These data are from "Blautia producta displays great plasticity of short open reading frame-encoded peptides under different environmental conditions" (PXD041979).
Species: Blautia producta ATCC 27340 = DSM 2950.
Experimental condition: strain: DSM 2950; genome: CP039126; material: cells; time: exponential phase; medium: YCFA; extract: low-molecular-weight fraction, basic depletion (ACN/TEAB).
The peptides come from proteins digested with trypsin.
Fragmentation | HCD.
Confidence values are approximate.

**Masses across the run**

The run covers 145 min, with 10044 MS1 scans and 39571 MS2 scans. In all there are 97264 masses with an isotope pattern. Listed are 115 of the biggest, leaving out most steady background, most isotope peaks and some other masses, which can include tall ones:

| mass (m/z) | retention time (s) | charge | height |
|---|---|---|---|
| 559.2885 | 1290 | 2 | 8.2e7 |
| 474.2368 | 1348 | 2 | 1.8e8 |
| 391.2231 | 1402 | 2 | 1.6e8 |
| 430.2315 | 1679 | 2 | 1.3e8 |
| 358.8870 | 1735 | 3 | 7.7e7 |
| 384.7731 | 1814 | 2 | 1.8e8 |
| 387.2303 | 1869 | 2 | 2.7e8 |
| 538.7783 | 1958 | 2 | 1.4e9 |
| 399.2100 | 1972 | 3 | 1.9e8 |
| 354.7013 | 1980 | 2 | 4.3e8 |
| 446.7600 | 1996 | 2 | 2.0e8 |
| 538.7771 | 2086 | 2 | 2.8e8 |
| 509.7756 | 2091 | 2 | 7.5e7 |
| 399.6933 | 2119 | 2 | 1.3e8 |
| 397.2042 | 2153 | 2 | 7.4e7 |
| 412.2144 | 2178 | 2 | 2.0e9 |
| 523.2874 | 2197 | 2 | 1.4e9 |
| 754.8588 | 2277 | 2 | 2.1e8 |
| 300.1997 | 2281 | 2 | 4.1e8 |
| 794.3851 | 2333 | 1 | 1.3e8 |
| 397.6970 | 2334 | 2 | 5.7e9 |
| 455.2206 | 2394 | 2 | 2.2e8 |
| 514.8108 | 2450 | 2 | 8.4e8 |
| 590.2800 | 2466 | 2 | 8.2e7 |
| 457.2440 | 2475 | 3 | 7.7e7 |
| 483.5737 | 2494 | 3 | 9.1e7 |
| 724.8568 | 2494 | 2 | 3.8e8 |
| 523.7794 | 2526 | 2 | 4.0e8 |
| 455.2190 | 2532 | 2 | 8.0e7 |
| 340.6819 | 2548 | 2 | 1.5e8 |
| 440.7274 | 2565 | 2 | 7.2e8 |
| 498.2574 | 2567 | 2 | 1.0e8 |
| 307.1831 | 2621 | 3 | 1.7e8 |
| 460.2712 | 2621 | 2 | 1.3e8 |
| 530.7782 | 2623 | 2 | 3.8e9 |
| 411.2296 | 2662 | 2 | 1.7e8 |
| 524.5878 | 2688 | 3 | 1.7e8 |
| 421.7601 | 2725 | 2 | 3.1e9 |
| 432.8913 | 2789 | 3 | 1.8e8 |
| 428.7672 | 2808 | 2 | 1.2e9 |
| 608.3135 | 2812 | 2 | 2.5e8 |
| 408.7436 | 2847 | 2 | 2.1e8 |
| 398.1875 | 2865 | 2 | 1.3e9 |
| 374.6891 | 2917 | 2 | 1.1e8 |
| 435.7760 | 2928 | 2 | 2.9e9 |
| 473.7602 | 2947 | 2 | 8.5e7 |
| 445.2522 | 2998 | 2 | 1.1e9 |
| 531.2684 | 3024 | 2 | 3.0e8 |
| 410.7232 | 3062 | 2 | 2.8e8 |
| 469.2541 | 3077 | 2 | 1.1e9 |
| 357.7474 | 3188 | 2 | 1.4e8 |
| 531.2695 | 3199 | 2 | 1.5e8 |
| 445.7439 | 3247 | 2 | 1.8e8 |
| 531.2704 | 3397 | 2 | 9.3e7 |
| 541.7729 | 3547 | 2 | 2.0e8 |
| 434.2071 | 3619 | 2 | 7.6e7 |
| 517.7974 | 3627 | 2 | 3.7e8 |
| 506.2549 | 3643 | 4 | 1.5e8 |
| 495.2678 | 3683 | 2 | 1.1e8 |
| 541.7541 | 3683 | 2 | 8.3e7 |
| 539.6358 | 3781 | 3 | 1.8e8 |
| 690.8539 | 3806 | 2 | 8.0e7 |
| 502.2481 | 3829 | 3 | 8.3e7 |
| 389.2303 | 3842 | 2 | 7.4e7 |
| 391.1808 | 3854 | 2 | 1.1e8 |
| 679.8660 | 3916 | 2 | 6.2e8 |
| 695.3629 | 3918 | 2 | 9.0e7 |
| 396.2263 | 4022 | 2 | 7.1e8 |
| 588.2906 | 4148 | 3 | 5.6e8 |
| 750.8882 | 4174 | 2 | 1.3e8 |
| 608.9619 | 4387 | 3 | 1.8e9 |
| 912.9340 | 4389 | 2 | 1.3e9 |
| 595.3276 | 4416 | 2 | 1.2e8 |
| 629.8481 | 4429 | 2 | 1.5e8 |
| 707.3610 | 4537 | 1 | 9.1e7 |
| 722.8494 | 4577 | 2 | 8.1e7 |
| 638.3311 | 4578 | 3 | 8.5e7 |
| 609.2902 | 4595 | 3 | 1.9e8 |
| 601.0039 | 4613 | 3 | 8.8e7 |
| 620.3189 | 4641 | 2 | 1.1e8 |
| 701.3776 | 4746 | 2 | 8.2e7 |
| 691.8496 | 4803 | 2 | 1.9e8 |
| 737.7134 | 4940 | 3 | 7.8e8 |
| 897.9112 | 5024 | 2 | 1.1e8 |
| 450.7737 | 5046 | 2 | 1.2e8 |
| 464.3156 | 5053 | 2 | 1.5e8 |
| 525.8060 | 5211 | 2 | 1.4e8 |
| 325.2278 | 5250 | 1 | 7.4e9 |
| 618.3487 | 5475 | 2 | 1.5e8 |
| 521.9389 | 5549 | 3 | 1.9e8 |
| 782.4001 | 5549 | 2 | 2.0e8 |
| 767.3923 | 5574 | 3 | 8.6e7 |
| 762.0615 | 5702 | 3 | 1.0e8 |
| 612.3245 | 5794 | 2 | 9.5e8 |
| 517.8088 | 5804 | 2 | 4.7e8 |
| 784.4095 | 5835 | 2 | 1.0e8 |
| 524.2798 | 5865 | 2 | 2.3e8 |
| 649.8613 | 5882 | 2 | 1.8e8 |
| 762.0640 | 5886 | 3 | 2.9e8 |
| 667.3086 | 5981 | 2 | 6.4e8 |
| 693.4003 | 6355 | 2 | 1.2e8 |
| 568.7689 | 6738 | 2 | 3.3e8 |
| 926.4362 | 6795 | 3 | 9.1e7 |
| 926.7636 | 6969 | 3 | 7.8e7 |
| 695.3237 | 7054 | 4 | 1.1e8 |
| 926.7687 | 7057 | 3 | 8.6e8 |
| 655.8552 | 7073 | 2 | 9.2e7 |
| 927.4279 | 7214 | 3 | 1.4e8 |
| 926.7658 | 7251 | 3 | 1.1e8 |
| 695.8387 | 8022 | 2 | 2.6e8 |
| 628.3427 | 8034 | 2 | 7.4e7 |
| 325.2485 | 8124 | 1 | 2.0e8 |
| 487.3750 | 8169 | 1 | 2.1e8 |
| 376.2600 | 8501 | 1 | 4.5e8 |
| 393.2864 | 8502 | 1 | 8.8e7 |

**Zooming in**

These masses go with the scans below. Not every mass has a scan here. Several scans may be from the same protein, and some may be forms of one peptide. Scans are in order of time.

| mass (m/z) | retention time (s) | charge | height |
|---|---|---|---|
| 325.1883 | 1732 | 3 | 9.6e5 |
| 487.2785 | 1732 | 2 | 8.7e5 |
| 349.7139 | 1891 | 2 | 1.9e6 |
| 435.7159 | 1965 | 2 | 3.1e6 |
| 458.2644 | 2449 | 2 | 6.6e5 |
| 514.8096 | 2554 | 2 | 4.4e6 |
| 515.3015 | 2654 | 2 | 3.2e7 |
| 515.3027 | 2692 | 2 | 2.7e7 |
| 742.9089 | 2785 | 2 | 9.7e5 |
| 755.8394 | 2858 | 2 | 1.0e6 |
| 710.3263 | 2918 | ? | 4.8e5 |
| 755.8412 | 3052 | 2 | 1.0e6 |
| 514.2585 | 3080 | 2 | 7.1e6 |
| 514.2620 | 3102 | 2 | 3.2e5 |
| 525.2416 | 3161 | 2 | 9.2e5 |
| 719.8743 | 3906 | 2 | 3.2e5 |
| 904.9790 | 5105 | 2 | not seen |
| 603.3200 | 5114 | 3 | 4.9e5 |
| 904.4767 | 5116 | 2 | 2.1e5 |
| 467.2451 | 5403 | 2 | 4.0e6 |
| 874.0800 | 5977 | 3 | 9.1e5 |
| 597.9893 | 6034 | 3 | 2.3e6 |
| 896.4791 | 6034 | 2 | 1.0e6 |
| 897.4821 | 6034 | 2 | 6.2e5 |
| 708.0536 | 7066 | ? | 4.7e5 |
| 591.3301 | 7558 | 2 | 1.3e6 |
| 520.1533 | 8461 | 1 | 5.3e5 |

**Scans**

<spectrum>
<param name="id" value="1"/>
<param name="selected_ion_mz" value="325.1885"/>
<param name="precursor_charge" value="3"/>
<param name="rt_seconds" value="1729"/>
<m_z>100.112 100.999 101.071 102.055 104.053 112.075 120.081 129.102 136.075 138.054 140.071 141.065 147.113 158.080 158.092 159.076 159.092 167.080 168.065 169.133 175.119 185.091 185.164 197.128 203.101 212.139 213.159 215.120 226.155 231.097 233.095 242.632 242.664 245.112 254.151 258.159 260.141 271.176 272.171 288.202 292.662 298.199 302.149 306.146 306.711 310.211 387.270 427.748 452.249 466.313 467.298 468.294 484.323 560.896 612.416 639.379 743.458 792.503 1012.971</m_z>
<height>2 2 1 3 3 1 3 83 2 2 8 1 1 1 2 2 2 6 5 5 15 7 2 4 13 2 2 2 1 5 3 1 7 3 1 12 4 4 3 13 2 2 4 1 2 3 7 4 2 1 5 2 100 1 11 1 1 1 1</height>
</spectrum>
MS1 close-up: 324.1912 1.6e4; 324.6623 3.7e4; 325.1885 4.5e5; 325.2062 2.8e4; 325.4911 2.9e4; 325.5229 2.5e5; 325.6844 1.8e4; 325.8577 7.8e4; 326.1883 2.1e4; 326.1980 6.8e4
Interpreted peaks: y1 175.119 | y2 288.202 | y3 387.270 | y4 484.323 | y4²⁺ 242.664 | y5 612.416 | y5²⁺ 306.711 | y6 743.458 | b2 231.097 | y1-NH3 158.092 | y2-NH3 271.176 | y4-H2O 466.313 | y4-NH3 467.298 | y5-NH3²⁺ 298.199 | y7-H2O²⁺ 427.748 | a2 203.101 | int PV-CO 169.133 | int VL-CO 185.164 | int PV 197.128 | int VL 213.159 | int KP 226.155 | int MK 260.141 | int PVL 310.211 | imm(E) 102.055 | imm(M) 104.053
Interpretation: TEMKPVLR
ID confidence: confident
Protein: Aspartate dehydrogenase (GXM18_07715, A0ABX6J917)

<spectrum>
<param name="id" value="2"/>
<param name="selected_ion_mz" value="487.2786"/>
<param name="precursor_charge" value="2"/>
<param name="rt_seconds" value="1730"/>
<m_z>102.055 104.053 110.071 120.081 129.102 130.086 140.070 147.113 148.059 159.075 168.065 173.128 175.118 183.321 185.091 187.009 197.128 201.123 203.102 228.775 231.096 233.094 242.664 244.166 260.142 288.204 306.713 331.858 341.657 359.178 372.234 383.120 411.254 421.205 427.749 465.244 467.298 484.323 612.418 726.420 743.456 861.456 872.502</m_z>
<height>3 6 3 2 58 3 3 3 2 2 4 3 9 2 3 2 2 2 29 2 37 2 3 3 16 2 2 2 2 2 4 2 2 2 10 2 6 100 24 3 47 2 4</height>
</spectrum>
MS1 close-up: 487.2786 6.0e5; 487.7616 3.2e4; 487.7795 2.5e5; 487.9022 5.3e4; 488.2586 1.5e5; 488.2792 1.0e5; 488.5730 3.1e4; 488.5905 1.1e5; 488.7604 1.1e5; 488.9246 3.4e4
Same neutral mass as scan 1, at another charge and at about the same time. Shared peaks include that scan's b2, y1, y2, y4, y4²⁺, y5, y5²⁺ and y6.
Interpreted peaks: y1 175.118 | y2 288.204 | y4 484.323 | y4²⁺ 242.664 | y5 612.418 | y5²⁺ 306.713 | y6 743.456 | y6²⁺ 372.234 | y7 872.502 | b2 231.096 | y4-NH3 467.298 | y7-H2O²⁺ 427.749 | a2 203.102 | int PV 197.128 | int MK 260.142 | imm(E) 102.055 | imm(M) 104.053
Interpretation: TEMKPVLR
ID confidence: confident
Protein: Aspartate dehydrogenase (GXM18_07715, A0ABX6J917)

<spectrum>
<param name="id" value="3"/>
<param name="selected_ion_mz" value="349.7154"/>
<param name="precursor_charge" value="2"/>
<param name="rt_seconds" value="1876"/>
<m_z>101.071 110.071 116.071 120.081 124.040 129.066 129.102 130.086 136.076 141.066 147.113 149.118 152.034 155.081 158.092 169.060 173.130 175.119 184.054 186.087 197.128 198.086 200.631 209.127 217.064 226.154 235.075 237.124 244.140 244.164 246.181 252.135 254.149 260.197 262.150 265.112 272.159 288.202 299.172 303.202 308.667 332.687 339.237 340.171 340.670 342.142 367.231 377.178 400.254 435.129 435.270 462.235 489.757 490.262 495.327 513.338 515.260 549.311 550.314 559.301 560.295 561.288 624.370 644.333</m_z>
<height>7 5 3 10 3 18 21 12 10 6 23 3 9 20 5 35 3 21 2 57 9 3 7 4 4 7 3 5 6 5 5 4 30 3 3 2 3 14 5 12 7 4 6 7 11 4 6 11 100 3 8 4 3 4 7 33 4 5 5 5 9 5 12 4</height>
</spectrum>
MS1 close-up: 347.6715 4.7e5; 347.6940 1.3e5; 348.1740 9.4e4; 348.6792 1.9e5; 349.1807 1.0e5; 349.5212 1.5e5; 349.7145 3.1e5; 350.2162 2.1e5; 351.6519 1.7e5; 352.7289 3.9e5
Interpreted peaks: y1 147.113 | y2 246.181 | y3 303.202 | y4 400.254 | y4²⁺ 200.631 | y5 513.338 | b2 186.087 | b3 299.172 | y1-H2O 129.102 | y1-NH3 130.086 | y6-NH3 624.370 | b2-NH3 169.060 | a2 158.092 | int PG 155.081 | int PGV 254.149 | int IPGV 367.231 | imm(Q) 101.071
Interpretation: GQIPGVK
ID confidence: fairly confident
Protein: Small ribosomal subunit protein uS14 (rpsZ, A0ABX6JBR4)

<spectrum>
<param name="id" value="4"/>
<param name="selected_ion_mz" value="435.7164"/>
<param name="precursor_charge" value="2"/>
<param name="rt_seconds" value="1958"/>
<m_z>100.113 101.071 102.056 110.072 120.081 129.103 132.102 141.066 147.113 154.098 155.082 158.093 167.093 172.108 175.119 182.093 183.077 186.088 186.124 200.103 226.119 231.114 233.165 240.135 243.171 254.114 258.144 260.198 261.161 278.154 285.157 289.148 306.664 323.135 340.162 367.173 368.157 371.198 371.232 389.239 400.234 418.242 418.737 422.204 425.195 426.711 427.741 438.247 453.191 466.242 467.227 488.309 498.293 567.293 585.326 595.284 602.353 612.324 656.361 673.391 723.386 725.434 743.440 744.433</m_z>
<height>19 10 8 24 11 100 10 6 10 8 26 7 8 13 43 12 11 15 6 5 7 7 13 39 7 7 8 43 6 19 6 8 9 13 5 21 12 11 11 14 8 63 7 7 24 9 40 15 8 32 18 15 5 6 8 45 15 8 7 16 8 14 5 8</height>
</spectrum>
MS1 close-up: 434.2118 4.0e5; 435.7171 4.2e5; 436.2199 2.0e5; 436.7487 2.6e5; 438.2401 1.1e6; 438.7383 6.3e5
Interpreted peaks: y1 175.119 | y4 418.242 | y5²⁺ 278.154 | y6 612.324 | y6²⁺ 306.664 | b4 453.191 | y1-NH3 158.093 | y4-H2O 400.234 | y7-H2O²⁺ 371.198 | a2 231.114 | a4 425.195 | p-H2O²⁺ 426.711 | imm(Q) 101.071 | imm(H) 110.072 | imm(F) 120.081
Interpretation: (pyro)-QFGHGSVR
ID confidence: confident
Protein: Endoribonuclease YbeY (ybeY, A0ABX6J3N2)

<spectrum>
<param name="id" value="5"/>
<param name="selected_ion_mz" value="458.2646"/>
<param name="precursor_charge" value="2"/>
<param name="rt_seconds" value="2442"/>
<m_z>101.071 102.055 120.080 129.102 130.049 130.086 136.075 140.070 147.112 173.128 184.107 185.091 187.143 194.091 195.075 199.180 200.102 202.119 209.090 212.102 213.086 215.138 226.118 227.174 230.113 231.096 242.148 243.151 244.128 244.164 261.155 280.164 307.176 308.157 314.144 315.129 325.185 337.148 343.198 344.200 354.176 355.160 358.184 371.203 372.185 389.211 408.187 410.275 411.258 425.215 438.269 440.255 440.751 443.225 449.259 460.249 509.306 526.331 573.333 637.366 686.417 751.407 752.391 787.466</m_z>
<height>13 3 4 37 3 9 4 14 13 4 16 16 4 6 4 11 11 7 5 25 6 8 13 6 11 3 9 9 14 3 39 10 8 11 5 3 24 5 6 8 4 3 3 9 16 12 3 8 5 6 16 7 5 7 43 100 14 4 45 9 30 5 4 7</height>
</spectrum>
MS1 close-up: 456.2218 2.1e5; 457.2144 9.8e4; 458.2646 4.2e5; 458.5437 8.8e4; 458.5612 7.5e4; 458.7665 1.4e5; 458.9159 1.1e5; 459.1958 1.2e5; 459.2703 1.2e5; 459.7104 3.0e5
Interpreted peaks: y1 147.112 | y2 261.155 | y3 389.211 | y4 460.249 | y5 573.333 | y6 686.417 | y7 787.466 | b2 230.113 | b3 343.198 | y1-H2O 129.102 | y1-NH3 130.086 | y2-NH3 244.128 | y3-H2O 371.203 | y3-NH3 372.185 | y4-NH3 443.225 | b2-H2O 212.102 | b2-NH3 213.086 | b3-H2O 325.185 | b4-H2O 438.269 | b5-H2O 509.306 | b6-H2O 637.366 | b7-H2O 751.407 | b7-NH3 752.391 | a1 101.071 | a2 202.119 | p-H2O²⁺ 449.259 | int TL-CO 187.143 | int LI-CO 199.180 | int AQ 200.102 | int TL 215.138 | int LI 227.174 | int AQN 314.144
Interpretation: QTLIAQNK
ID confidence: confident
Protein: Large ribosomal subunit protein uL29 (rpmC, A0ABX6JFJ2)

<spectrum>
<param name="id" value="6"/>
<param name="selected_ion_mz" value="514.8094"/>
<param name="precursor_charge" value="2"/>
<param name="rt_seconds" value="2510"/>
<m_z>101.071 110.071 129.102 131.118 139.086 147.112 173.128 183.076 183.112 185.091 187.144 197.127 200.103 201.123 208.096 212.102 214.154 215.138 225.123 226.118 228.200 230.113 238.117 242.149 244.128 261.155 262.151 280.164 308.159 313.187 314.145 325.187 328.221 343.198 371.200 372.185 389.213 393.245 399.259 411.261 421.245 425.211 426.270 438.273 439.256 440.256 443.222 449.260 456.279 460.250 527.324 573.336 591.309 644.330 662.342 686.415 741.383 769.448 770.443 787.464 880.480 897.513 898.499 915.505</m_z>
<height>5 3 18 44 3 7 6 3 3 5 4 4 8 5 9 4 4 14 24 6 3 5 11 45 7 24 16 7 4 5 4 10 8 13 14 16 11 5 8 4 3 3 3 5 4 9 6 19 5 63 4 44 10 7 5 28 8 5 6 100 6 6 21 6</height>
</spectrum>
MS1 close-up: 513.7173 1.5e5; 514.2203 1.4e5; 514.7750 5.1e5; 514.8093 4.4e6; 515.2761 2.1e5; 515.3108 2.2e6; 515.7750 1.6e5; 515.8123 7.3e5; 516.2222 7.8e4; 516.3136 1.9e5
Compared with scan 5, this peptide measures about 113.09 Da heavier. The peaks in common include scan 5's y1, y2, y3, y4, y5, y6 and y7. Shifted by that mass: that scan's b2 to 343.198 (b3 here), b3 to 456.279 (b4 here).
Interpreted peaks: y1 147.112 | y2 261.155 | y3 389.213 | y4 460.250 | y5 573.336 | y6 686.415 | y7 787.464 | b2 242.149 | b3 343.198 | b4 456.279 | y1-H2O 129.102 | y2-NH3 244.128 | y3-H2O 371.200 | y3-NH3 372.185 | y4-NH3 443.222 | y7-H2O 769.448 | y7-NH3 770.443 | y8-H2O 897.513 | y8-NH3 898.499 | y8-H2O²⁺ 449.260 | b2-NH3 225.123 | b3-H2O 325.187 | b4-H2O 438.273 | b4-NH3 439.256 | a2 214.154 | int TL-CO 187.144 | int TL-H2O 197.127 | int AQ 200.103 | int QT-H2O 212.102 | int TL 215.138 | int QT 230.113 | int IAQ 313.187 | int AQN 314.145 | int TLI 328.221 | int TLIA 399.259 | int LIAQ 426.270 | imm(Q) 101.071
Interpretation: IQTLIAQNK
ID confidence: confident
Protein: Large ribosomal subunit protein uL29 (rpmC, A0ABX6JFJ2)

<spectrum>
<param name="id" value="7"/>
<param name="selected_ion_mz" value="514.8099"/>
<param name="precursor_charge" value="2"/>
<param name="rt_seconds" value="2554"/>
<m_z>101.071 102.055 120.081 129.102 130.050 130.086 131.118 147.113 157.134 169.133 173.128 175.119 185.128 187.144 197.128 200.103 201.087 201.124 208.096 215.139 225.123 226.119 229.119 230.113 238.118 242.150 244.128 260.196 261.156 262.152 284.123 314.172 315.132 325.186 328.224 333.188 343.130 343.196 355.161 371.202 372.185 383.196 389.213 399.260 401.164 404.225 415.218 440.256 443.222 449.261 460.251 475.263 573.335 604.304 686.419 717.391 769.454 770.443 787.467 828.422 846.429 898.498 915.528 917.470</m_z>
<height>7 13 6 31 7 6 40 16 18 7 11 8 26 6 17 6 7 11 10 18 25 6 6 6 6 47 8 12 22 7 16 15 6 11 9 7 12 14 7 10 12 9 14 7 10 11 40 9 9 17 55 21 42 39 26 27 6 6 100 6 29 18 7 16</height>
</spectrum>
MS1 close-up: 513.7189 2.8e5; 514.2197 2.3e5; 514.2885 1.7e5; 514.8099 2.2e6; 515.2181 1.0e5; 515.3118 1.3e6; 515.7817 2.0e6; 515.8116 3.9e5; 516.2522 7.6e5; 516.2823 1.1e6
The same precursor as scan 6. Shared peaks include that scan's b3, y1, y2, y3, y4, y5, y6 and y7.
Interpreted peaks: y1 147.113 | y2 261.156 | y3 389.213 | y4 460.251 | y5 573.335 | y6 686.419 | y7 787.467 | y8 915.528 | b2 242.150 | b3 343.196 | y1-H2O 129.102 | y1-NH3 130.086 | y2-NH3 244.128 | y3-H2O 371.202 | y3-NH3 372.185 | y4-NH3 443.222 | y7-H2O 769.454 | y7-NH3 770.443 | y8-NH3 898.498 | y8-H2O²⁺ 449.261 | b2-NH3 225.123 | b3-H2O 325.186 | int TL-CO 187.144 | int TL-H2O 197.128 | int AQ 200.103 | int TL 215.139 | int QT 230.113 | int TLI 328.224 | int TLIA 399.260 | imm(Q) 101.071
Interpretation: IQTLIAQNK
ID confidence: confident
Protein: Large ribosomal subunit protein uL29 (rpmC, A0ABX6JFJ2)
Likely co-fragmented peptide: LAEIEAAASR (2+), giving y1 175.119 | b2 185.128 | y2 262.152 | b3 314.172 | y3 333.188 | y4 404.225 | y5 475.263 | y6 604.304 | y7 717.391 | y8 846.429 | y9 917.470

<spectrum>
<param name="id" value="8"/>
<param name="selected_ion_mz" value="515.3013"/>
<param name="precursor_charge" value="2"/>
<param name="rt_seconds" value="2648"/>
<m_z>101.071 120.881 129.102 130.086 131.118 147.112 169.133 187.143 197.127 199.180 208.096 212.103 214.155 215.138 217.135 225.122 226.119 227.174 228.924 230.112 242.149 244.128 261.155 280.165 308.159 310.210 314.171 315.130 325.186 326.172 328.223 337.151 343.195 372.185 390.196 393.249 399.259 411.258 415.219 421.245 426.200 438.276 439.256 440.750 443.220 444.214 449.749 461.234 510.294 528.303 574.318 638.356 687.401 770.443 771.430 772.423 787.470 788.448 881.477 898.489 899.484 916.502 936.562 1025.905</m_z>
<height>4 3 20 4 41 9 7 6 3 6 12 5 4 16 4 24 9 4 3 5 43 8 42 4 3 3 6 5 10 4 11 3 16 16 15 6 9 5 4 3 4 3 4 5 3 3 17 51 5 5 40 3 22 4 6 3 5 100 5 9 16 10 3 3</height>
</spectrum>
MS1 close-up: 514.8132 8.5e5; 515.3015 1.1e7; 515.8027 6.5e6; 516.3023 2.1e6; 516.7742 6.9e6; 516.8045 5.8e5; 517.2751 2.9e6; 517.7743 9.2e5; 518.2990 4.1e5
Relative to scan 7, this peptide measures about 0.98 Da heavier. Shared peaks include scan 7's b2, b3, y1 and y2. Moved by the same mass: scan 7's y3 to 390.196, y4 to 461.234, y5 to 574.318, y6 to 687.401, y7 to 788.448.
Interpreted peaks: y1 147.112 | y2 261.155 | y3 390.196 | y4 461.234 | y5 574.318 | y6 687.401 | y7 788.448 | y8 916.502 | b2 242.149 | b3 343.195 | y1-H2O 129.102 | y1-NH3 130.086 | y2-NH3 244.128 | y3-H2O 372.185 | y4-H2O 443.220 | y7-H2O 770.443 | y8-H2O 898.489 | y8-NH3 899.484 | y8-H2O²⁺ 449.749 | b2-NH3 225.122 | b3-H2O 325.186 | b3-NH3 326.172 | b4-NH3 439.256 | a2 214.155 | int TL-CO 187.143 | int TL-H2O 197.127 | int LI-CO 199.180 | int QT-H2O 212.103 | int TL 215.138 | int LI 227.174 | int QT 230.112 | int TLI-H2O 310.210 | int IAQ(deam) 314.171 | int AQ(deam)N 315.130 | int TLI 328.223 | int TLIA 399.259 | imm(Q) 101.071
Interpretation: IQTLIAQ(deam)NK
ID confidence: confident
Protein: Large ribosomal subunit protein uL29 (rpmC, A0ABX6JFJ2)

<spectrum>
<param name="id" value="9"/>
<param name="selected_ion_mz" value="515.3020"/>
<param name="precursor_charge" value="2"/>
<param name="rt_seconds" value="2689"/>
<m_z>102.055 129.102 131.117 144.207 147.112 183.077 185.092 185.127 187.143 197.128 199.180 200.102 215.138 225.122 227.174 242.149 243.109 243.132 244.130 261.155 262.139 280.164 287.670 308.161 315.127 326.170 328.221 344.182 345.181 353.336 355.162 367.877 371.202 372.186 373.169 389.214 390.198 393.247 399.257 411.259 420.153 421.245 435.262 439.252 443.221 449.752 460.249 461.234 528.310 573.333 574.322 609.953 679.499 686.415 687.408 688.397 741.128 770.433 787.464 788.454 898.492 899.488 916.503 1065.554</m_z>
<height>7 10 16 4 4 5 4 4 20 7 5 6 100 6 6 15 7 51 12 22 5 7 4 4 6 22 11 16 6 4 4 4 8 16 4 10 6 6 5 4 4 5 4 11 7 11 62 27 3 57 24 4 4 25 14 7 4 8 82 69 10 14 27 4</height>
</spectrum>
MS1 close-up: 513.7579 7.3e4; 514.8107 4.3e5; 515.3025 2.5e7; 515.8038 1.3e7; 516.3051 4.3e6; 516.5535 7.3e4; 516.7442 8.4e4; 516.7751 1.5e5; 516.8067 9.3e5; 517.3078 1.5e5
The same precursor as scan 8. A modification may sit on another residue here, which would move the fragments between the two sites. The peaks in common include that scan's y1, y2 and y8.
Interpreted peaks: y1 147.112 | y2 261.155 | y3 389.214 | y4 460.249 | y5 573.333 | y6 686.415 | y7 787.464 | y8 916.503 | b2 243.132 | b3 344.182 | y1-H2O 129.102 | y2-NH3 244.130 | y3-H2O 371.202 | y3-NH3 372.186 | y4-NH3 443.221 | y7-NH3 770.433 | y8-H2O 898.492 | y8-NH3 899.488 | y8-H2O²⁺ 449.752 | b2-H2O 225.122 | b3-H2O 326.170 | b4-H2O 439.252 | a2 215.138 | int IA 185.127 | int LI-CO 199.180 | int AQ 200.102 | int LI 227.174 | int QN 243.109 | int TLI 328.221 | int TLIA 399.257
Interpretation: IQ(deam)TLIAQNK
ID confidence: leaning
Protein: Large ribosomal subunit protein uL29 (rpmC, A0ABX6JFJ2), if the peptide is right

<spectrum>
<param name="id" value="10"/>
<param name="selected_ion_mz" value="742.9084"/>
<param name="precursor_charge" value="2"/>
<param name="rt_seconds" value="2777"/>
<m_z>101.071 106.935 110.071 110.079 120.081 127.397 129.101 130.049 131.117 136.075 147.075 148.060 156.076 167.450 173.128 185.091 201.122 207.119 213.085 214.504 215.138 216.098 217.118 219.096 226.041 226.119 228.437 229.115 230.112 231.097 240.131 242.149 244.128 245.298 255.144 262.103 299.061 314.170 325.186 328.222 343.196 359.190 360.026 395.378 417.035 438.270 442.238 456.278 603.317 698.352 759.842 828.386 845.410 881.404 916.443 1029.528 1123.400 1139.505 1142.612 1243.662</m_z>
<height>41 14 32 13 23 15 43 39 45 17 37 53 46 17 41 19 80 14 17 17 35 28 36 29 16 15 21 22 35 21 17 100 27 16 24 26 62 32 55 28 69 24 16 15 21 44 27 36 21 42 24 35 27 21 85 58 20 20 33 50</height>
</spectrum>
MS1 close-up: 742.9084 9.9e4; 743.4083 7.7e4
Against scan 7, the neutral mass is about 456.20 Da heavier. Shared peaks include scan 7's b2 and b3. Shifted by that mass: that scan's y3 to 845.410 (y8 here), y4 to 916.443 (y9 here), y5 to 1029.528 (y10 here), y6 to 1142.612 (y11 here), y7 to 1243.662 (y12 here).
Interpreted peaks: y1 148.060 | y2 219.096 | y8 845.410 | y9 916.443 | y10 1029.528 | y11 1142.612 | y12 1243.662 | b2 242.149 | b3 343.196 | b4 456.278 | y1-H2O 130.049 | y8-NH3 828.386 | b3-H2O 325.186 | b4-H2O 438.270 | int TLI 328.222 | int AQNK 442.238 | imm(Q) 101.071
Interpretation: IQTLIAQNKANAAE
ID confidence: confident
Protein: Large ribosomal subunit protein uL29 (rpmC, A0ABX6JFJ2)

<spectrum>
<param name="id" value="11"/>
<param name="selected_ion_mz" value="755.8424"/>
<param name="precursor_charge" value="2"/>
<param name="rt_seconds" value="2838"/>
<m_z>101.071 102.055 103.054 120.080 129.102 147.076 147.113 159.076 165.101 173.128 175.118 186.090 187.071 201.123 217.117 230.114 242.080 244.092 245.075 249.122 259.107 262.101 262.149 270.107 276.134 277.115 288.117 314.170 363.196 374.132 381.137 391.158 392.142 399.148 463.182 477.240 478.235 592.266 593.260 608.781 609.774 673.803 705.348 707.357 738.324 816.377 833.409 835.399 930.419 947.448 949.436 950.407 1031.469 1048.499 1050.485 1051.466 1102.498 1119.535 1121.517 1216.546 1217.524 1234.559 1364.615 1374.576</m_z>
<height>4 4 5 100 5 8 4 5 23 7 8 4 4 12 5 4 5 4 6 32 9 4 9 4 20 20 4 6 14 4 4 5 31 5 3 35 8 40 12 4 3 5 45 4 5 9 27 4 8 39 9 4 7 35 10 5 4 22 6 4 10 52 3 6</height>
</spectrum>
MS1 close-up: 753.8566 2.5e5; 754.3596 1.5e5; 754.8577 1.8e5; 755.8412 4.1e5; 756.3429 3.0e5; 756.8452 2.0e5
Interpreted peaks: y1 175.118 | y2 262.149 | y3 363.196 | y4 477.240 | y5 592.266 | y6 705.348 | y7 833.409 | y8 947.448 | y9 1048.499 | y10 1119.535 | y11 1234.559 | b2 277.115 | b3 392.142 | b4 463.182 | y7-NH3 816.377 | y8-NH3 930.419 | y9-NH3 1031.469 | y10-NH3 1102.498 | y11-H2O 1216.546 | y11-NH3 1217.524 | y11-H2O²⁺ 608.781 | b2-H2O 259.107 | b3-H2O 374.132 | a2 249.122 | int N(deam)A-CO 159.076 | int N(deam)A 187.071 | int Q(deam)N(deam) 245.075 | int N(deam)AT-H2O 270.107 | int N(deam)AT 288.117 | imm(Q) 101.071 | imm(F) 120.080
Interpretation: FQ(deam)N(deam)ATNQLDNTSR
ID confidence: fairly confident
Protein: Large ribosomal subunit protein uL29 (rpmC, A0ABX6JFJ2)

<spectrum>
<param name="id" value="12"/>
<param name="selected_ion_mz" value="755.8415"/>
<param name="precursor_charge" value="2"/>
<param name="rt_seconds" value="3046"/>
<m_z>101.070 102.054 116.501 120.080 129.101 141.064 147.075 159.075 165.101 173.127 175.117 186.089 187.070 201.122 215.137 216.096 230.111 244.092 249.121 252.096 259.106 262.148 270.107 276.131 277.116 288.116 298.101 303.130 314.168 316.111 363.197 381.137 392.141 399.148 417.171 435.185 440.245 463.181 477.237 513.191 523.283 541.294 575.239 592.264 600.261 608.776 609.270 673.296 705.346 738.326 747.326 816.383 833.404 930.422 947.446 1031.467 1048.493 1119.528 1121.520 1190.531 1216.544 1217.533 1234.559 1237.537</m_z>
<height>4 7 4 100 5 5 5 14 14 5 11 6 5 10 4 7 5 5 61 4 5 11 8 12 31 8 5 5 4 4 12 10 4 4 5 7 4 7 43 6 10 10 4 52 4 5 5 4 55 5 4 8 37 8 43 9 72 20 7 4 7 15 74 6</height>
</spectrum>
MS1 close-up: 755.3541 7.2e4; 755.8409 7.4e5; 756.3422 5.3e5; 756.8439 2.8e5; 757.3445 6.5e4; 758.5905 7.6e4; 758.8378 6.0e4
Same precursor as scan 11, but 3 min later. Shared peaks include scan 11's y4, y5, y6, y7, y8, y9, y10 and y11.
Interpreted peaks: y1 175.117 | y2 262.148 | y3 363.197 | y4 477.237 | y5 592.264 | y6 705.346 | y7 833.404 | y8 947.446 | y9 1048.493 | y10 1119.528 | y11 1234.559 | b2 277.116 | b3 392.141 | b4 463.181 | y5-NH3 575.239 | y7-NH3 816.383 | y8-NH3 930.422 | y9-NH3 1031.467 | y11-H2O 1216.544 | y11-NH3 1217.533 | y11-H2O²⁺ 608.776 | y11-NH3²⁺ 609.270 | y12-H2O²⁺ 673.296 | b2-H2O 259.106 | a2 249.121 | a4 435.185 | p-NH3²⁺ 747.326 | int N(deam)A-CO 159.075 | int N(deam)A 187.070 | int TN 216.096 | int N(deam)AT-H2O 270.107 | int N(deam)AT 288.116 | int Q(deam)N(deam)A 316.111 | imm(Q) 101.070 | imm(F) 120.080
Interpretation: FQ(deam)N(deam)ATNQLDNTSR
ID confidence: fairly confident
Protein: Large ribosomal subunit protein uL29 (rpmC, A0ABX6JFJ2)

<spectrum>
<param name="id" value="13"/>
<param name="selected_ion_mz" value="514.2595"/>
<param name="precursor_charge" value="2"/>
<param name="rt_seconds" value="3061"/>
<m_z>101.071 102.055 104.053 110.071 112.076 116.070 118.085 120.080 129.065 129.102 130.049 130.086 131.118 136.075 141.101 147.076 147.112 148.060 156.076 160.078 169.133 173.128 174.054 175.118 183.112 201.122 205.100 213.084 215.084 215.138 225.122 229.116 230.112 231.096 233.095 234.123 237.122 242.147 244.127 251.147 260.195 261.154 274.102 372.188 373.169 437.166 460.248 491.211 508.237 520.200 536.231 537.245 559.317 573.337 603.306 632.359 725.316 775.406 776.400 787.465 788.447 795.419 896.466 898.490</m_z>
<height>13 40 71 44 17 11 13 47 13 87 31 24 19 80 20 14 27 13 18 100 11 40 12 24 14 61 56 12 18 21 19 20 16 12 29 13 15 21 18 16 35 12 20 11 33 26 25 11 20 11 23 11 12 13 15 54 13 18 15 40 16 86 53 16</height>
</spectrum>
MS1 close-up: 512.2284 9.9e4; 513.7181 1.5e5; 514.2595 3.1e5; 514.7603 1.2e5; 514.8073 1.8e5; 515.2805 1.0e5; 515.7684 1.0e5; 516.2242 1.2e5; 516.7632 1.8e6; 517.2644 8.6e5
Interpreted peaks: y1 147.112 | y2 260.195 | y6 632.359 | y7 795.419 | y8 896.466 | b2 233.095 | y1-H2O 129.102 | y1-NH3 130.086 | b2-H2O 215.084 | a2 205.100 | int SDA 274.102 | int SDAV 373.169 | int YSDA 437.166 | imm(M) 104.053 | imm(Y) 136.075
Interpretation: MTYSDAVIK
ID confidence: confident
Protein: Helix-turn-helix transcriptional regulator (GXM18_21415, A0ABX6JGQ6)

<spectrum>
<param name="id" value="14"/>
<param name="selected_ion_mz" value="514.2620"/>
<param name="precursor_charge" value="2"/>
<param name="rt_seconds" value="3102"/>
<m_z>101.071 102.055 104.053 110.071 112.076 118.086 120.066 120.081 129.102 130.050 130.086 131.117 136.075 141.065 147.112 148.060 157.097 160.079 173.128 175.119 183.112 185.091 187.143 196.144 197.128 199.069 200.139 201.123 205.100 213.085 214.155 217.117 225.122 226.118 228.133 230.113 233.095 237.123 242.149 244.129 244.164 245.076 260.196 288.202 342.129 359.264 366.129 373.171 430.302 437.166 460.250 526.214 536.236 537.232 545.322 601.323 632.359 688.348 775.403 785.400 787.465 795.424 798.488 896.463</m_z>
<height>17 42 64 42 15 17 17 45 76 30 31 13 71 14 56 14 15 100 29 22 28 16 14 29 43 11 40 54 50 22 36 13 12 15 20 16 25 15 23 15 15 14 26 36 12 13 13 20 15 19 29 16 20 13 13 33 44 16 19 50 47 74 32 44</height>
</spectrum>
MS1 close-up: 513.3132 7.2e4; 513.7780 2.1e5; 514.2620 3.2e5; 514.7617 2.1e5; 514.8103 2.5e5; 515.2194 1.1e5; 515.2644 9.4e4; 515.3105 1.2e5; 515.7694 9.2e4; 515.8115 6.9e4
The same precursor as scan 13. The peaks in common include scan 13's b2, y1, y2, y6, y7 and y8.
Interpreted peaks: y1 147.112 | y2 260.196 | y3 359.264 | y4 430.302 | y5 545.322 | y6 632.359 | y7 795.424 | y8 896.463 | b2 233.095 | y1-H2O 129.102 | y1-NH3 130.086 | a2 205.100 | int YSD 366.129 | int SDAV 373.171 | int YSDA 437.166 | imm(M) 104.053 | imm(Y) 136.075
Interpretation: MTYSDAVIK
ID confidence: confident
Protein: Helix-turn-helix transcriptional regulator (GXM18_21415, A0ABX6JGQ6)

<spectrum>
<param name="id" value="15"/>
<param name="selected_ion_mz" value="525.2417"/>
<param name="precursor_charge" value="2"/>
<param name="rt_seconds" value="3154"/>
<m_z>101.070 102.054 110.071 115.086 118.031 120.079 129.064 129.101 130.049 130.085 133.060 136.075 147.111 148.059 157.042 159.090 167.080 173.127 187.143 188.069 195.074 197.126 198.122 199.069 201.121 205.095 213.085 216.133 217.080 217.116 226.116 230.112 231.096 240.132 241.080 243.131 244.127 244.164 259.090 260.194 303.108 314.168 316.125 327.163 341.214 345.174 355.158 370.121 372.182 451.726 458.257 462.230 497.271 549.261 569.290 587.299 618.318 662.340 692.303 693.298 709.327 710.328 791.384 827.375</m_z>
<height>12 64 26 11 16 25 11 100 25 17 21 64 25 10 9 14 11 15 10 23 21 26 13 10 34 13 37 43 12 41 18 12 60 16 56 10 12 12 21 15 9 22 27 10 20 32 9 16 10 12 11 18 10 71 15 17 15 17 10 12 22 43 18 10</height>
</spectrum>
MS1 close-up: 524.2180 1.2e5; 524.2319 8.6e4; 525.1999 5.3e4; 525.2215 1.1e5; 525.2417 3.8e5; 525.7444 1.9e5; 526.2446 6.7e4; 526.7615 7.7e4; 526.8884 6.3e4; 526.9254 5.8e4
Interpreted peaks: y1 205.095 | y3 462.230 | y4 549.261 | y5 662.340 | y6 791.384 | b2 259.090 | y2-H2O 316.125 | b2-H2O 241.080 | b3-H2O 370.121 | b7-H2O 827.375 | a1 102.054 | a2 231.096 | int SKE-H2O 327.163 | int SKE 345.174 | int EISK 458.257 | imm(W) 159.090
Interpretation: EEEISKEW
ID confidence: confident
Protein: Aspartate dehydrogenase (GXM18_07715, A0ABX6J917)

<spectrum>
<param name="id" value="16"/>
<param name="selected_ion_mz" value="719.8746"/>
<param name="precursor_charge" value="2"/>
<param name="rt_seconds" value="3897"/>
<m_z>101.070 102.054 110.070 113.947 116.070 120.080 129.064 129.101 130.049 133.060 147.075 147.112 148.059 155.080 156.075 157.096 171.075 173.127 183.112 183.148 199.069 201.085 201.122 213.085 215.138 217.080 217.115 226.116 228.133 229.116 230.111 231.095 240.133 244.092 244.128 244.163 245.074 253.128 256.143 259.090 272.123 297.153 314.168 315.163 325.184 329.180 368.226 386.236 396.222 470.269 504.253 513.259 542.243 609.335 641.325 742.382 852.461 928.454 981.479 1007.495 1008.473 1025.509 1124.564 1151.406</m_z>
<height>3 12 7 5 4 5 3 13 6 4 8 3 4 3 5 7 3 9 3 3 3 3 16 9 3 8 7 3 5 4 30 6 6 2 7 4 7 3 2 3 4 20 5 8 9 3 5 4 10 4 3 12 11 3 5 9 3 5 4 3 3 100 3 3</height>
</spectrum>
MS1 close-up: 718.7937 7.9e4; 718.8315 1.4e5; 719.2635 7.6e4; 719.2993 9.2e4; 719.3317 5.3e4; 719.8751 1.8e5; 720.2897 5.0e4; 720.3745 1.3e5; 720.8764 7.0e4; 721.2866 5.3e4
Interpreted peaks: y4 470.269 | y6 641.325 | y7 742.382 | y8 928.454 | y9 1025.509 | y9²⁺ 513.259 | y10 1124.564 | b2 157.096 | b3 228.133 | b4 315.163 | y9-H2O 1007.495 | y9-NH3 1008.473 | y9-H2O²⁺ 504.253 | b4-H2O 297.153 | b5-H2O 396.222 | a2 129.101
Interpretation: GVASVPWTGNPTPR
ID confidence: confident
Protein: Dihydroorotate dehydrogenase (pyrD, A0ABX6J9B1)

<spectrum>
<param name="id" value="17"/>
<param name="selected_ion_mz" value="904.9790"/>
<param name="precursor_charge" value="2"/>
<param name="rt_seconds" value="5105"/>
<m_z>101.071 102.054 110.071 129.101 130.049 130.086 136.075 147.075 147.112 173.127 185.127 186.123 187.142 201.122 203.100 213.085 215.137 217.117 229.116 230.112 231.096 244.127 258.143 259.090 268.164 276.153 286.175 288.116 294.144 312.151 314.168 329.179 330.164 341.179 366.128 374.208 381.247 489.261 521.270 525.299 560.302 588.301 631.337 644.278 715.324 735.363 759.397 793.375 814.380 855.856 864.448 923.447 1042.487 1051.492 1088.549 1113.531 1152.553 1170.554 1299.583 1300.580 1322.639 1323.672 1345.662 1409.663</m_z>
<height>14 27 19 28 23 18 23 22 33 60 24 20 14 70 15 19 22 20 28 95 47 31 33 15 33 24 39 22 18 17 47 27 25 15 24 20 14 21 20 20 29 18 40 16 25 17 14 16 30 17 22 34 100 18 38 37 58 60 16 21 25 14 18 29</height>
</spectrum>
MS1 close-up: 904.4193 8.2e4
Interpreted peaks: y1 147.112 | y2 294.144 | y4 521.270 | y6 735.363 | y8 923.447 | y9 1051.492 | y10 1152.553 | y12 1322.639 | y13 1409.663 | b2 185.127 | b3 286.175 | y1-H2O 129.101 | y1-NH3 130.086 | y10-CH4SO 1088.549 | b3-H2O 268.164 | b4-H2O 381.247 | b6-H2O 525.299 | int LSG 258.143 | imm(Q) 101.071
Interpretation: LATLSGITQSTVDNLM(ox)K via the M+1 peak
ID confidence: confident
Protein: Helix-turn-helix transcriptional regulator (GXM18_21415, A0ABX6JGQ6)

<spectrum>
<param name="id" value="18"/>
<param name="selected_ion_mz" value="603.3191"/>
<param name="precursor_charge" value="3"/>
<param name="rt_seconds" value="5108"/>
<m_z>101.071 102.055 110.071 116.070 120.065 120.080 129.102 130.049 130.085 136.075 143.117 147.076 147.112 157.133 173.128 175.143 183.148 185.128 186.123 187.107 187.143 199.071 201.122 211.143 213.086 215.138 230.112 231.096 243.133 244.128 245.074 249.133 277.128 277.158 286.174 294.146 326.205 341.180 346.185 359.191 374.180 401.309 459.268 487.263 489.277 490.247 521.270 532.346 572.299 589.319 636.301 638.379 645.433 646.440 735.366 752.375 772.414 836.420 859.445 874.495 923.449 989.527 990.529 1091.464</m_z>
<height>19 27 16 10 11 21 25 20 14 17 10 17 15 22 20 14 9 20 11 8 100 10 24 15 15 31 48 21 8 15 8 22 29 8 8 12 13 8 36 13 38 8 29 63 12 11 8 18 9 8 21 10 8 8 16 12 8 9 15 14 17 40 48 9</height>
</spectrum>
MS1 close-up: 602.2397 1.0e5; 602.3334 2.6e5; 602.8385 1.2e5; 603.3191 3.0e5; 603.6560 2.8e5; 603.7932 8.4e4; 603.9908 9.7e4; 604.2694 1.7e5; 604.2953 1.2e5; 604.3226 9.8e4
Interpreted peaks: y1 147.112 | y2 294.146 | y4 521.270 | y5 636.301 | y6 735.366 | y7 836.420 | y8 923.449 | b2 185.128 | b3 286.174 | y1-H2O 129.102 | y1-NH3 130.085 | y5-CH4SO 572.299 | y7-CH4SO 772.414 | y8-CH4SO 859.445 | b7-H2O 638.379 | a2 157.133 | imm(Q) 101.071
Interpretation: LATLSGITQSTVDNLM(ox)K
ID confidence: confident
Protein: Helix-turn-helix transcriptional regulator (GXM18_21415, A0ABX6JGQ6)

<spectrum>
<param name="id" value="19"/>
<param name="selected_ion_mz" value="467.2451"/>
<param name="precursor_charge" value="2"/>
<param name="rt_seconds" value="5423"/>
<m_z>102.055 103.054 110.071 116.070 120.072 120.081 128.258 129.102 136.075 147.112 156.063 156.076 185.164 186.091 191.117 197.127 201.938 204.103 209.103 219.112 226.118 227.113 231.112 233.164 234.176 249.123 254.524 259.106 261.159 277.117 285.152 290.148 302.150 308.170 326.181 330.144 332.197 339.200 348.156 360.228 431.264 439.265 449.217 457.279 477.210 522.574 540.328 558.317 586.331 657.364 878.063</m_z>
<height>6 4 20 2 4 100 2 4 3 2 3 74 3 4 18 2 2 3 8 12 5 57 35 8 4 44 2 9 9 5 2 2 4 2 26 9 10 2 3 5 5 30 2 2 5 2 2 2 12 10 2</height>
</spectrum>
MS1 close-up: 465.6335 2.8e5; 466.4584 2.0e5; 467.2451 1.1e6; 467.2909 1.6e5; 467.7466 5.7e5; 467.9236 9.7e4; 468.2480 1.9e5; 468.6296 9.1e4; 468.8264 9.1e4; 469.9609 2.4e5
Interpreted peaks: y1 156.076 | y2 227.113 | y3 326.181 | y4 439.265 | y5 586.331 | y6 657.364 | b2 277.117 | b3 348.156 | y2-H2O 209.103 | y3-H2O 308.170 | b2-H2O 259.106 | b3-H2O 330.144 | b4-H2O 477.210 | a1 102.055 | a2 249.123 | int FA-CO 191.117 | int FA 219.112 | int FL-CO 233.164 | int FL 261.159 | int AFL 332.197 | int FLV 360.228 | int AFLV 431.264 | imm(H) 110.071 | imm(F) 120.081
Interpretation: EFAFLVAH
ID confidence: confident
Protein: Endoribonuclease YbeY (ybeY, A0ABX6J3N2)

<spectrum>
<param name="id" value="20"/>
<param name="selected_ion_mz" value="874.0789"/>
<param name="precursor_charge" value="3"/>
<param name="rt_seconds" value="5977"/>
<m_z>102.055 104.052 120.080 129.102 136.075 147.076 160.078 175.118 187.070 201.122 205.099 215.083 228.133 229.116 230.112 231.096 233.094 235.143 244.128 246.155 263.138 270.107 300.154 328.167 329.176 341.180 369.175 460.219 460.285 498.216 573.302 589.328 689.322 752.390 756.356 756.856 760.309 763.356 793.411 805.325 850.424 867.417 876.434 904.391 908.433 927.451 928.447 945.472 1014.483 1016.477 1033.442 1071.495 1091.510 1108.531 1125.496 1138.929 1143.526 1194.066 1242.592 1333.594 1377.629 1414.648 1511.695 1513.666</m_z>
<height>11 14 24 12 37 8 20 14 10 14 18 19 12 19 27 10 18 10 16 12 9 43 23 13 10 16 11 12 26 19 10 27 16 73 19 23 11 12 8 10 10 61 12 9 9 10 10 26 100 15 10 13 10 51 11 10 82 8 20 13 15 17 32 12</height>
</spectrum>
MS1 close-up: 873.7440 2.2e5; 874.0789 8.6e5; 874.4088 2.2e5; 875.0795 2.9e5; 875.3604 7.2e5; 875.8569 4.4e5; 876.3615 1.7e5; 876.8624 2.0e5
Interpreted peaks: y1 175.118 | y2 246.155 | y4 460.285 | y5 589.328 | y6 752.390 | y7 867.417 | y8 1014.483 | y9 1143.526 | y10 1242.592 | y12 1414.648 | y13 1511.695 | y13²⁺ 756.356 | y20²⁺ 1194.066 | b2 233.094 | b4 460.219 | b5 573.302 | b8 945.472 | b9 1108.531 | b12 1377.629 | b12²⁺ 689.322 | y18-H2O²⁺ 1071.495 | b2-H2O 215.083 | b3-H2O 328.167 | b8-H2O 927.451 | b8-NH3 928.447 | b9-NH3 1091.510 | a2 205.099 | int ID-CO 201.122 | int LN 228.133 | int ID 229.116 | int ET 231.096 | int DK 244.128 | int PGD 270.107 | int PGDV 369.175 | int PGDVE 498.216 | imm(E) 102.055 | imm(M) 104.052 | imm(F) 120.080 | imm(Y) 136.075 | y13²⁺+i 756.856
Interpretation: MTLNIDKEYPGDVEFDYETIAR via the M+1 peak
ID confidence: confident
Protein: Endoribonuclease YbeY (ybeY, A0ABX6J3N2)

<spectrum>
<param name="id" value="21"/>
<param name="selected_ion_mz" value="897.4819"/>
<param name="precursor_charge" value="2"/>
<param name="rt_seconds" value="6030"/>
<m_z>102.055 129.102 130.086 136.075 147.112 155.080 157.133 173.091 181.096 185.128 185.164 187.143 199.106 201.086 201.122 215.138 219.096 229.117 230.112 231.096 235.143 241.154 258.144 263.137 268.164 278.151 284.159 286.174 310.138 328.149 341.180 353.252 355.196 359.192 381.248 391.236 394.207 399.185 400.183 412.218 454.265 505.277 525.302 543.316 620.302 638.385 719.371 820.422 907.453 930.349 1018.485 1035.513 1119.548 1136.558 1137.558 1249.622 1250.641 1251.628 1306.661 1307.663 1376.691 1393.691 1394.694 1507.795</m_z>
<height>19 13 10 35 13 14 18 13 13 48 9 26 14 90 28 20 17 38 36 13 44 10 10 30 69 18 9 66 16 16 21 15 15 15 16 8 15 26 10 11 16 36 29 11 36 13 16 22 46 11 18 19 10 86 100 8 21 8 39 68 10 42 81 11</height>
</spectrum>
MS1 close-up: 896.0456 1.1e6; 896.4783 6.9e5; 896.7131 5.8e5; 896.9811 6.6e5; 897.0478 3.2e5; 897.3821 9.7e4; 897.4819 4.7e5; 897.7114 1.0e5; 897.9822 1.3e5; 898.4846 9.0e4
Interpreted peaks: y1 147.112 | y2 278.151 | y3 391.236 | y4 505.277 | y5 620.302 | y6 719.371 | y7 820.422 | y8 907.453 | y9 1035.513 | y10 1136.558 | y12 1306.661 | y13 1393.691 | b2 185.128 | b3 286.174 | b6 543.316 | y1-H2O 129.102 | y1-NH3 130.086 | y9-NH3 1018.485 | b3-H2O 268.164 | b4-H2O 381.248 | b6-H2O 525.302 | b7-H2O 638.385 | a2 157.133 | int AT-H2O 155.080 | int AT 173.091 | int TL-CO 187.143 | int LS 201.122 | int TL 215.138 | int TQ 230.112 | int LSG 258.144 | int TLSG 359.192 | y10+i 1137.558 | y12+i 1307.663 | y13+i 1394.694
Interpretation: LATLSGITQSTVDNLMK via the M+2 peak
ID confidence: confident
Protein: Helix-turn-helix transcriptional regulator (GXM18_21415, A0ABX6JGQ6)

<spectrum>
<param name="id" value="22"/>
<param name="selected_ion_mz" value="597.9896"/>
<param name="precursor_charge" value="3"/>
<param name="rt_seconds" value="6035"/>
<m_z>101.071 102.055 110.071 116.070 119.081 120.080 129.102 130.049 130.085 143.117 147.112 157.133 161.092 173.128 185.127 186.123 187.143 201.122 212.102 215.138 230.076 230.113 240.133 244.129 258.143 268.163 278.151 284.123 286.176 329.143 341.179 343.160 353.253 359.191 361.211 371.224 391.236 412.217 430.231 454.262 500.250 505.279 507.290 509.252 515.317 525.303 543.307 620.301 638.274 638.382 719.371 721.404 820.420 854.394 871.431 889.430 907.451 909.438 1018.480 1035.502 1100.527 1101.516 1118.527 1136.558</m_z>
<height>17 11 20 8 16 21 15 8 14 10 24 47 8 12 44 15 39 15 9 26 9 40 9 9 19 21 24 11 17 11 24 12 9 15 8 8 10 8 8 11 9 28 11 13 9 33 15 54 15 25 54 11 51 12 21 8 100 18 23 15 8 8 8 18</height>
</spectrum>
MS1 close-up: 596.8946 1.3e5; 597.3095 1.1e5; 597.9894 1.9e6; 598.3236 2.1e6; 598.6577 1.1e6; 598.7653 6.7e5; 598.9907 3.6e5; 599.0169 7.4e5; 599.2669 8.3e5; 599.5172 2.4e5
Relative to scan 18, the neutral mass is about 15.99 Da lighter. The peaks in common include that scan's b2, b3 and y1. Moved by the same mass: scan 18's y2 to 278.151, y4 to 505.279, y5 to 620.301, y6 to 719.371, y7 to 820.420.
Interpreted peaks: y1 147.112 | y2 278.151 | y3 391.236 | y4 505.279 | y5 620.301 | y6 719.371 | y7 820.420 | y8 907.451 | y9 1035.502 | y10 1136.558 | b2 185.127 | b3 286.176 | b6 543.307 | y1-H2O 129.102 | y1-NH3 130.085 | y8-H2O 889.430 | y9-NH3 1018.480 | y9-H2O²⁺ 509.252 | b3-H2O 268.163 | b6-H2O 525.303 | b7-H2O 638.382 | a2 157.133 | a6 515.317 | int LS-CO 173.128 | int TL-CO 187.143 | int LS 201.122 | int TQ-H2O 212.102 | int TL 215.138 | int DN 230.076 | int TQ 230.113 | int LSG-H2O 240.133 | int LSG 258.143 | int VDN 329.143 | int DNL 343.160 | int TLSG 359.191 | int LSGI 371.224 | imm(Q) 101.071
Interpretation: LATLSGITQSTVDNLMK
ID confidence: confident
Protein: Helix-turn-helix transcriptional regulator (GXM18_21415, A0ABX6JGQ6)

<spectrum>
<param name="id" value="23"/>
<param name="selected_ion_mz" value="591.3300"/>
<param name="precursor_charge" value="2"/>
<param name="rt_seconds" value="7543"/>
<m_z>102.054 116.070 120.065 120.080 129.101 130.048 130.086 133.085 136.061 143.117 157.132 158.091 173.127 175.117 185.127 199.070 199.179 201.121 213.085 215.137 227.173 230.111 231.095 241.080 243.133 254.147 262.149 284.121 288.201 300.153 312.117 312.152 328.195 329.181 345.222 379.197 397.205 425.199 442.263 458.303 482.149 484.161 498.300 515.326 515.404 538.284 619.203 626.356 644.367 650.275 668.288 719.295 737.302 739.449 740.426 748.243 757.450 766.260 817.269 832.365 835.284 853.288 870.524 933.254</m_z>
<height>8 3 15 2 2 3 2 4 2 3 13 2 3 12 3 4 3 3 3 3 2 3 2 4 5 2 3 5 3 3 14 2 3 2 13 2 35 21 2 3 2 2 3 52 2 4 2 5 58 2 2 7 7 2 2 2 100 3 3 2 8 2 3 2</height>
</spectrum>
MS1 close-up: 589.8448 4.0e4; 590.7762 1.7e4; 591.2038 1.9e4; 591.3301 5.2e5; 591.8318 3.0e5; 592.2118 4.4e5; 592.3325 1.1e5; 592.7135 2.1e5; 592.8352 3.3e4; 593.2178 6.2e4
Interpreted peaks: y1 175.117 | y2 288.201 | y3 345.222 | y4 458.303 | y5 515.326 | y6 644.367 | y7 757.450 | b2 241.080 | b3 312.117 | b4 425.199 | b5 538.284 | y1-NH3 158.091 | y3-NH3 328.195 | y5-NH3 498.300 | y6-H2O 626.356 | y7-NH3 740.426 | a2 213.085 | a3 284.121 | a4 397.205 | int AI-CO 157.132 | int AI 185.127 | int IL-CO 199.179 | int LE-CO 215.137 | int IL 227.173 | int LE 243.133 | int LEG 300.153 | imm(E) 102.054
Interpretation: (pyro)-QEAILEGLGIR
ID confidence: confident
Protein: Endoribonuclease YbeY (ybeY, A0ABX6J3N2)

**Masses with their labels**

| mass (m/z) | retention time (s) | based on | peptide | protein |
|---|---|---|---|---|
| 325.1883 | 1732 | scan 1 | TEMKPVLR | Aspartate dehydrogenase (A0ABX6J917) |
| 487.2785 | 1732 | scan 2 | TEMKPVLR | Aspartate dehydrogenase (A0ABX6J917) |
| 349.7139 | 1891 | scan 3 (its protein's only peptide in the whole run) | GQIPGVK | rpsZ (rests on one peptide) |
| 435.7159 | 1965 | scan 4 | (pyro)-QFGHGSVR | ybeY |
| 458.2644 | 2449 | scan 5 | QTLIAQNK | rpmC |
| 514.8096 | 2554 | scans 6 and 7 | IQTLIAQNK | rpmC |
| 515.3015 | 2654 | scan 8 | IQTLIAQ(deam)NK | rpmC |
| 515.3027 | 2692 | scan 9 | IQ(deam)TLIAQNK (uncertain) | rpmC, if the peptide is right |
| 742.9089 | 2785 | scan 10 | IQTLIAQNKANAAE | rpmC |
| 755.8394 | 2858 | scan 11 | FQ(deam)N(deam)ATNQLDNTSR | rpmC |
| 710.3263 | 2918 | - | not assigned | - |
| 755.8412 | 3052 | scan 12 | FQ(deam)N(deam)ATNQLDNTSR | rpmC |
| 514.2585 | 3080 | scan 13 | MTYSDAVIK | Helix-turn-helix transcriptional regulator (A0ABX6JGQ6) |
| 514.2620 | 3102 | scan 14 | MTYSDAVIK | Helix-turn-helix transcriptional regulator (A0ABX6JGQ6) |
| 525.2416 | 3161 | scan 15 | EEEISKEW | Aspartate dehydrogenase (A0ABX6J917) |
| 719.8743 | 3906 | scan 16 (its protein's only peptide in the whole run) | GVASVPWTGNPTPR | pyrD (rests on one peptide) |
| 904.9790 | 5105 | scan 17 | LATLSGITQSTVDNLM(ox)K via the M+1 peak | Helix-turn-helix transcriptional regulator (A0ABX6JGQ6) |
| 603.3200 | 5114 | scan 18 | LATLSGITQSTVDNLM(ox)K | Helix-turn-helix transcriptional regulator (A0ABX6JGQ6) |
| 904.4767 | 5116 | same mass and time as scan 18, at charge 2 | LATLSGITQSTVDNLM(ox)K | Helix-turn-helix transcriptional regulator (A0ABX6JGQ6) |
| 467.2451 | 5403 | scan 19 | EFAFLVAH | ybeY |
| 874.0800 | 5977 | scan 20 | MTLNIDKEYPGDVEFDYETIAR via the M+1 peak | ybeY |
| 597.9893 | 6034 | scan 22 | LATLSGITQSTVDNLMK | Helix-turn-helix transcriptional regulator (A0ABX6JGQ6) |
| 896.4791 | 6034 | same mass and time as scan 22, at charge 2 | LATLSGITQSTVDNLMK | Helix-turn-helix transcriptional regulator (A0ABX6JGQ6) |
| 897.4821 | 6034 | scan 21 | LATLSGITQSTVDNLMK via the M+2 peak | Helix-turn-helix transcriptional regulator (A0ABX6JGQ6) |
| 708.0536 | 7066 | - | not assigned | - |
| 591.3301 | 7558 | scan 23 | (pyro)-QEAILEGLGIR | ybeY |
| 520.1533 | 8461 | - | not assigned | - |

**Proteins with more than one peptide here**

- Scans 1, 2 and 15: 2 peptides of Aspartate dehydrogenase (GXM18_07715, A0ABX6J917). These scans cover residues 16-23 and 66-73 of its 73 residues.
- Scans 4, 19, 20 and 23: 4 peptides of Endoribonuclease YbeY (ybeY, A0ABX6J3N2). These scans cover residues 1-22, 115-130 and 153-163 of its 164 residues.
- Scans 5, 6, 7, 8, 10, 11 and 12: 4 peptides of Large ribosomal subunit protein uL29 (rpmC, A0ABX6JFJ2). These scans cover residues 34-46 and 57-70 of its 70 residues. Scan 9 may belong here too.
- Scans 13, 14, 17, 18, 21 and 22: 2 peptides of Helix-turn-helix transcriptional regulator (GXM18_21415, A0ABX6JGQ6). These scans cover residues 1-9 and 25-41 of its 80 residues.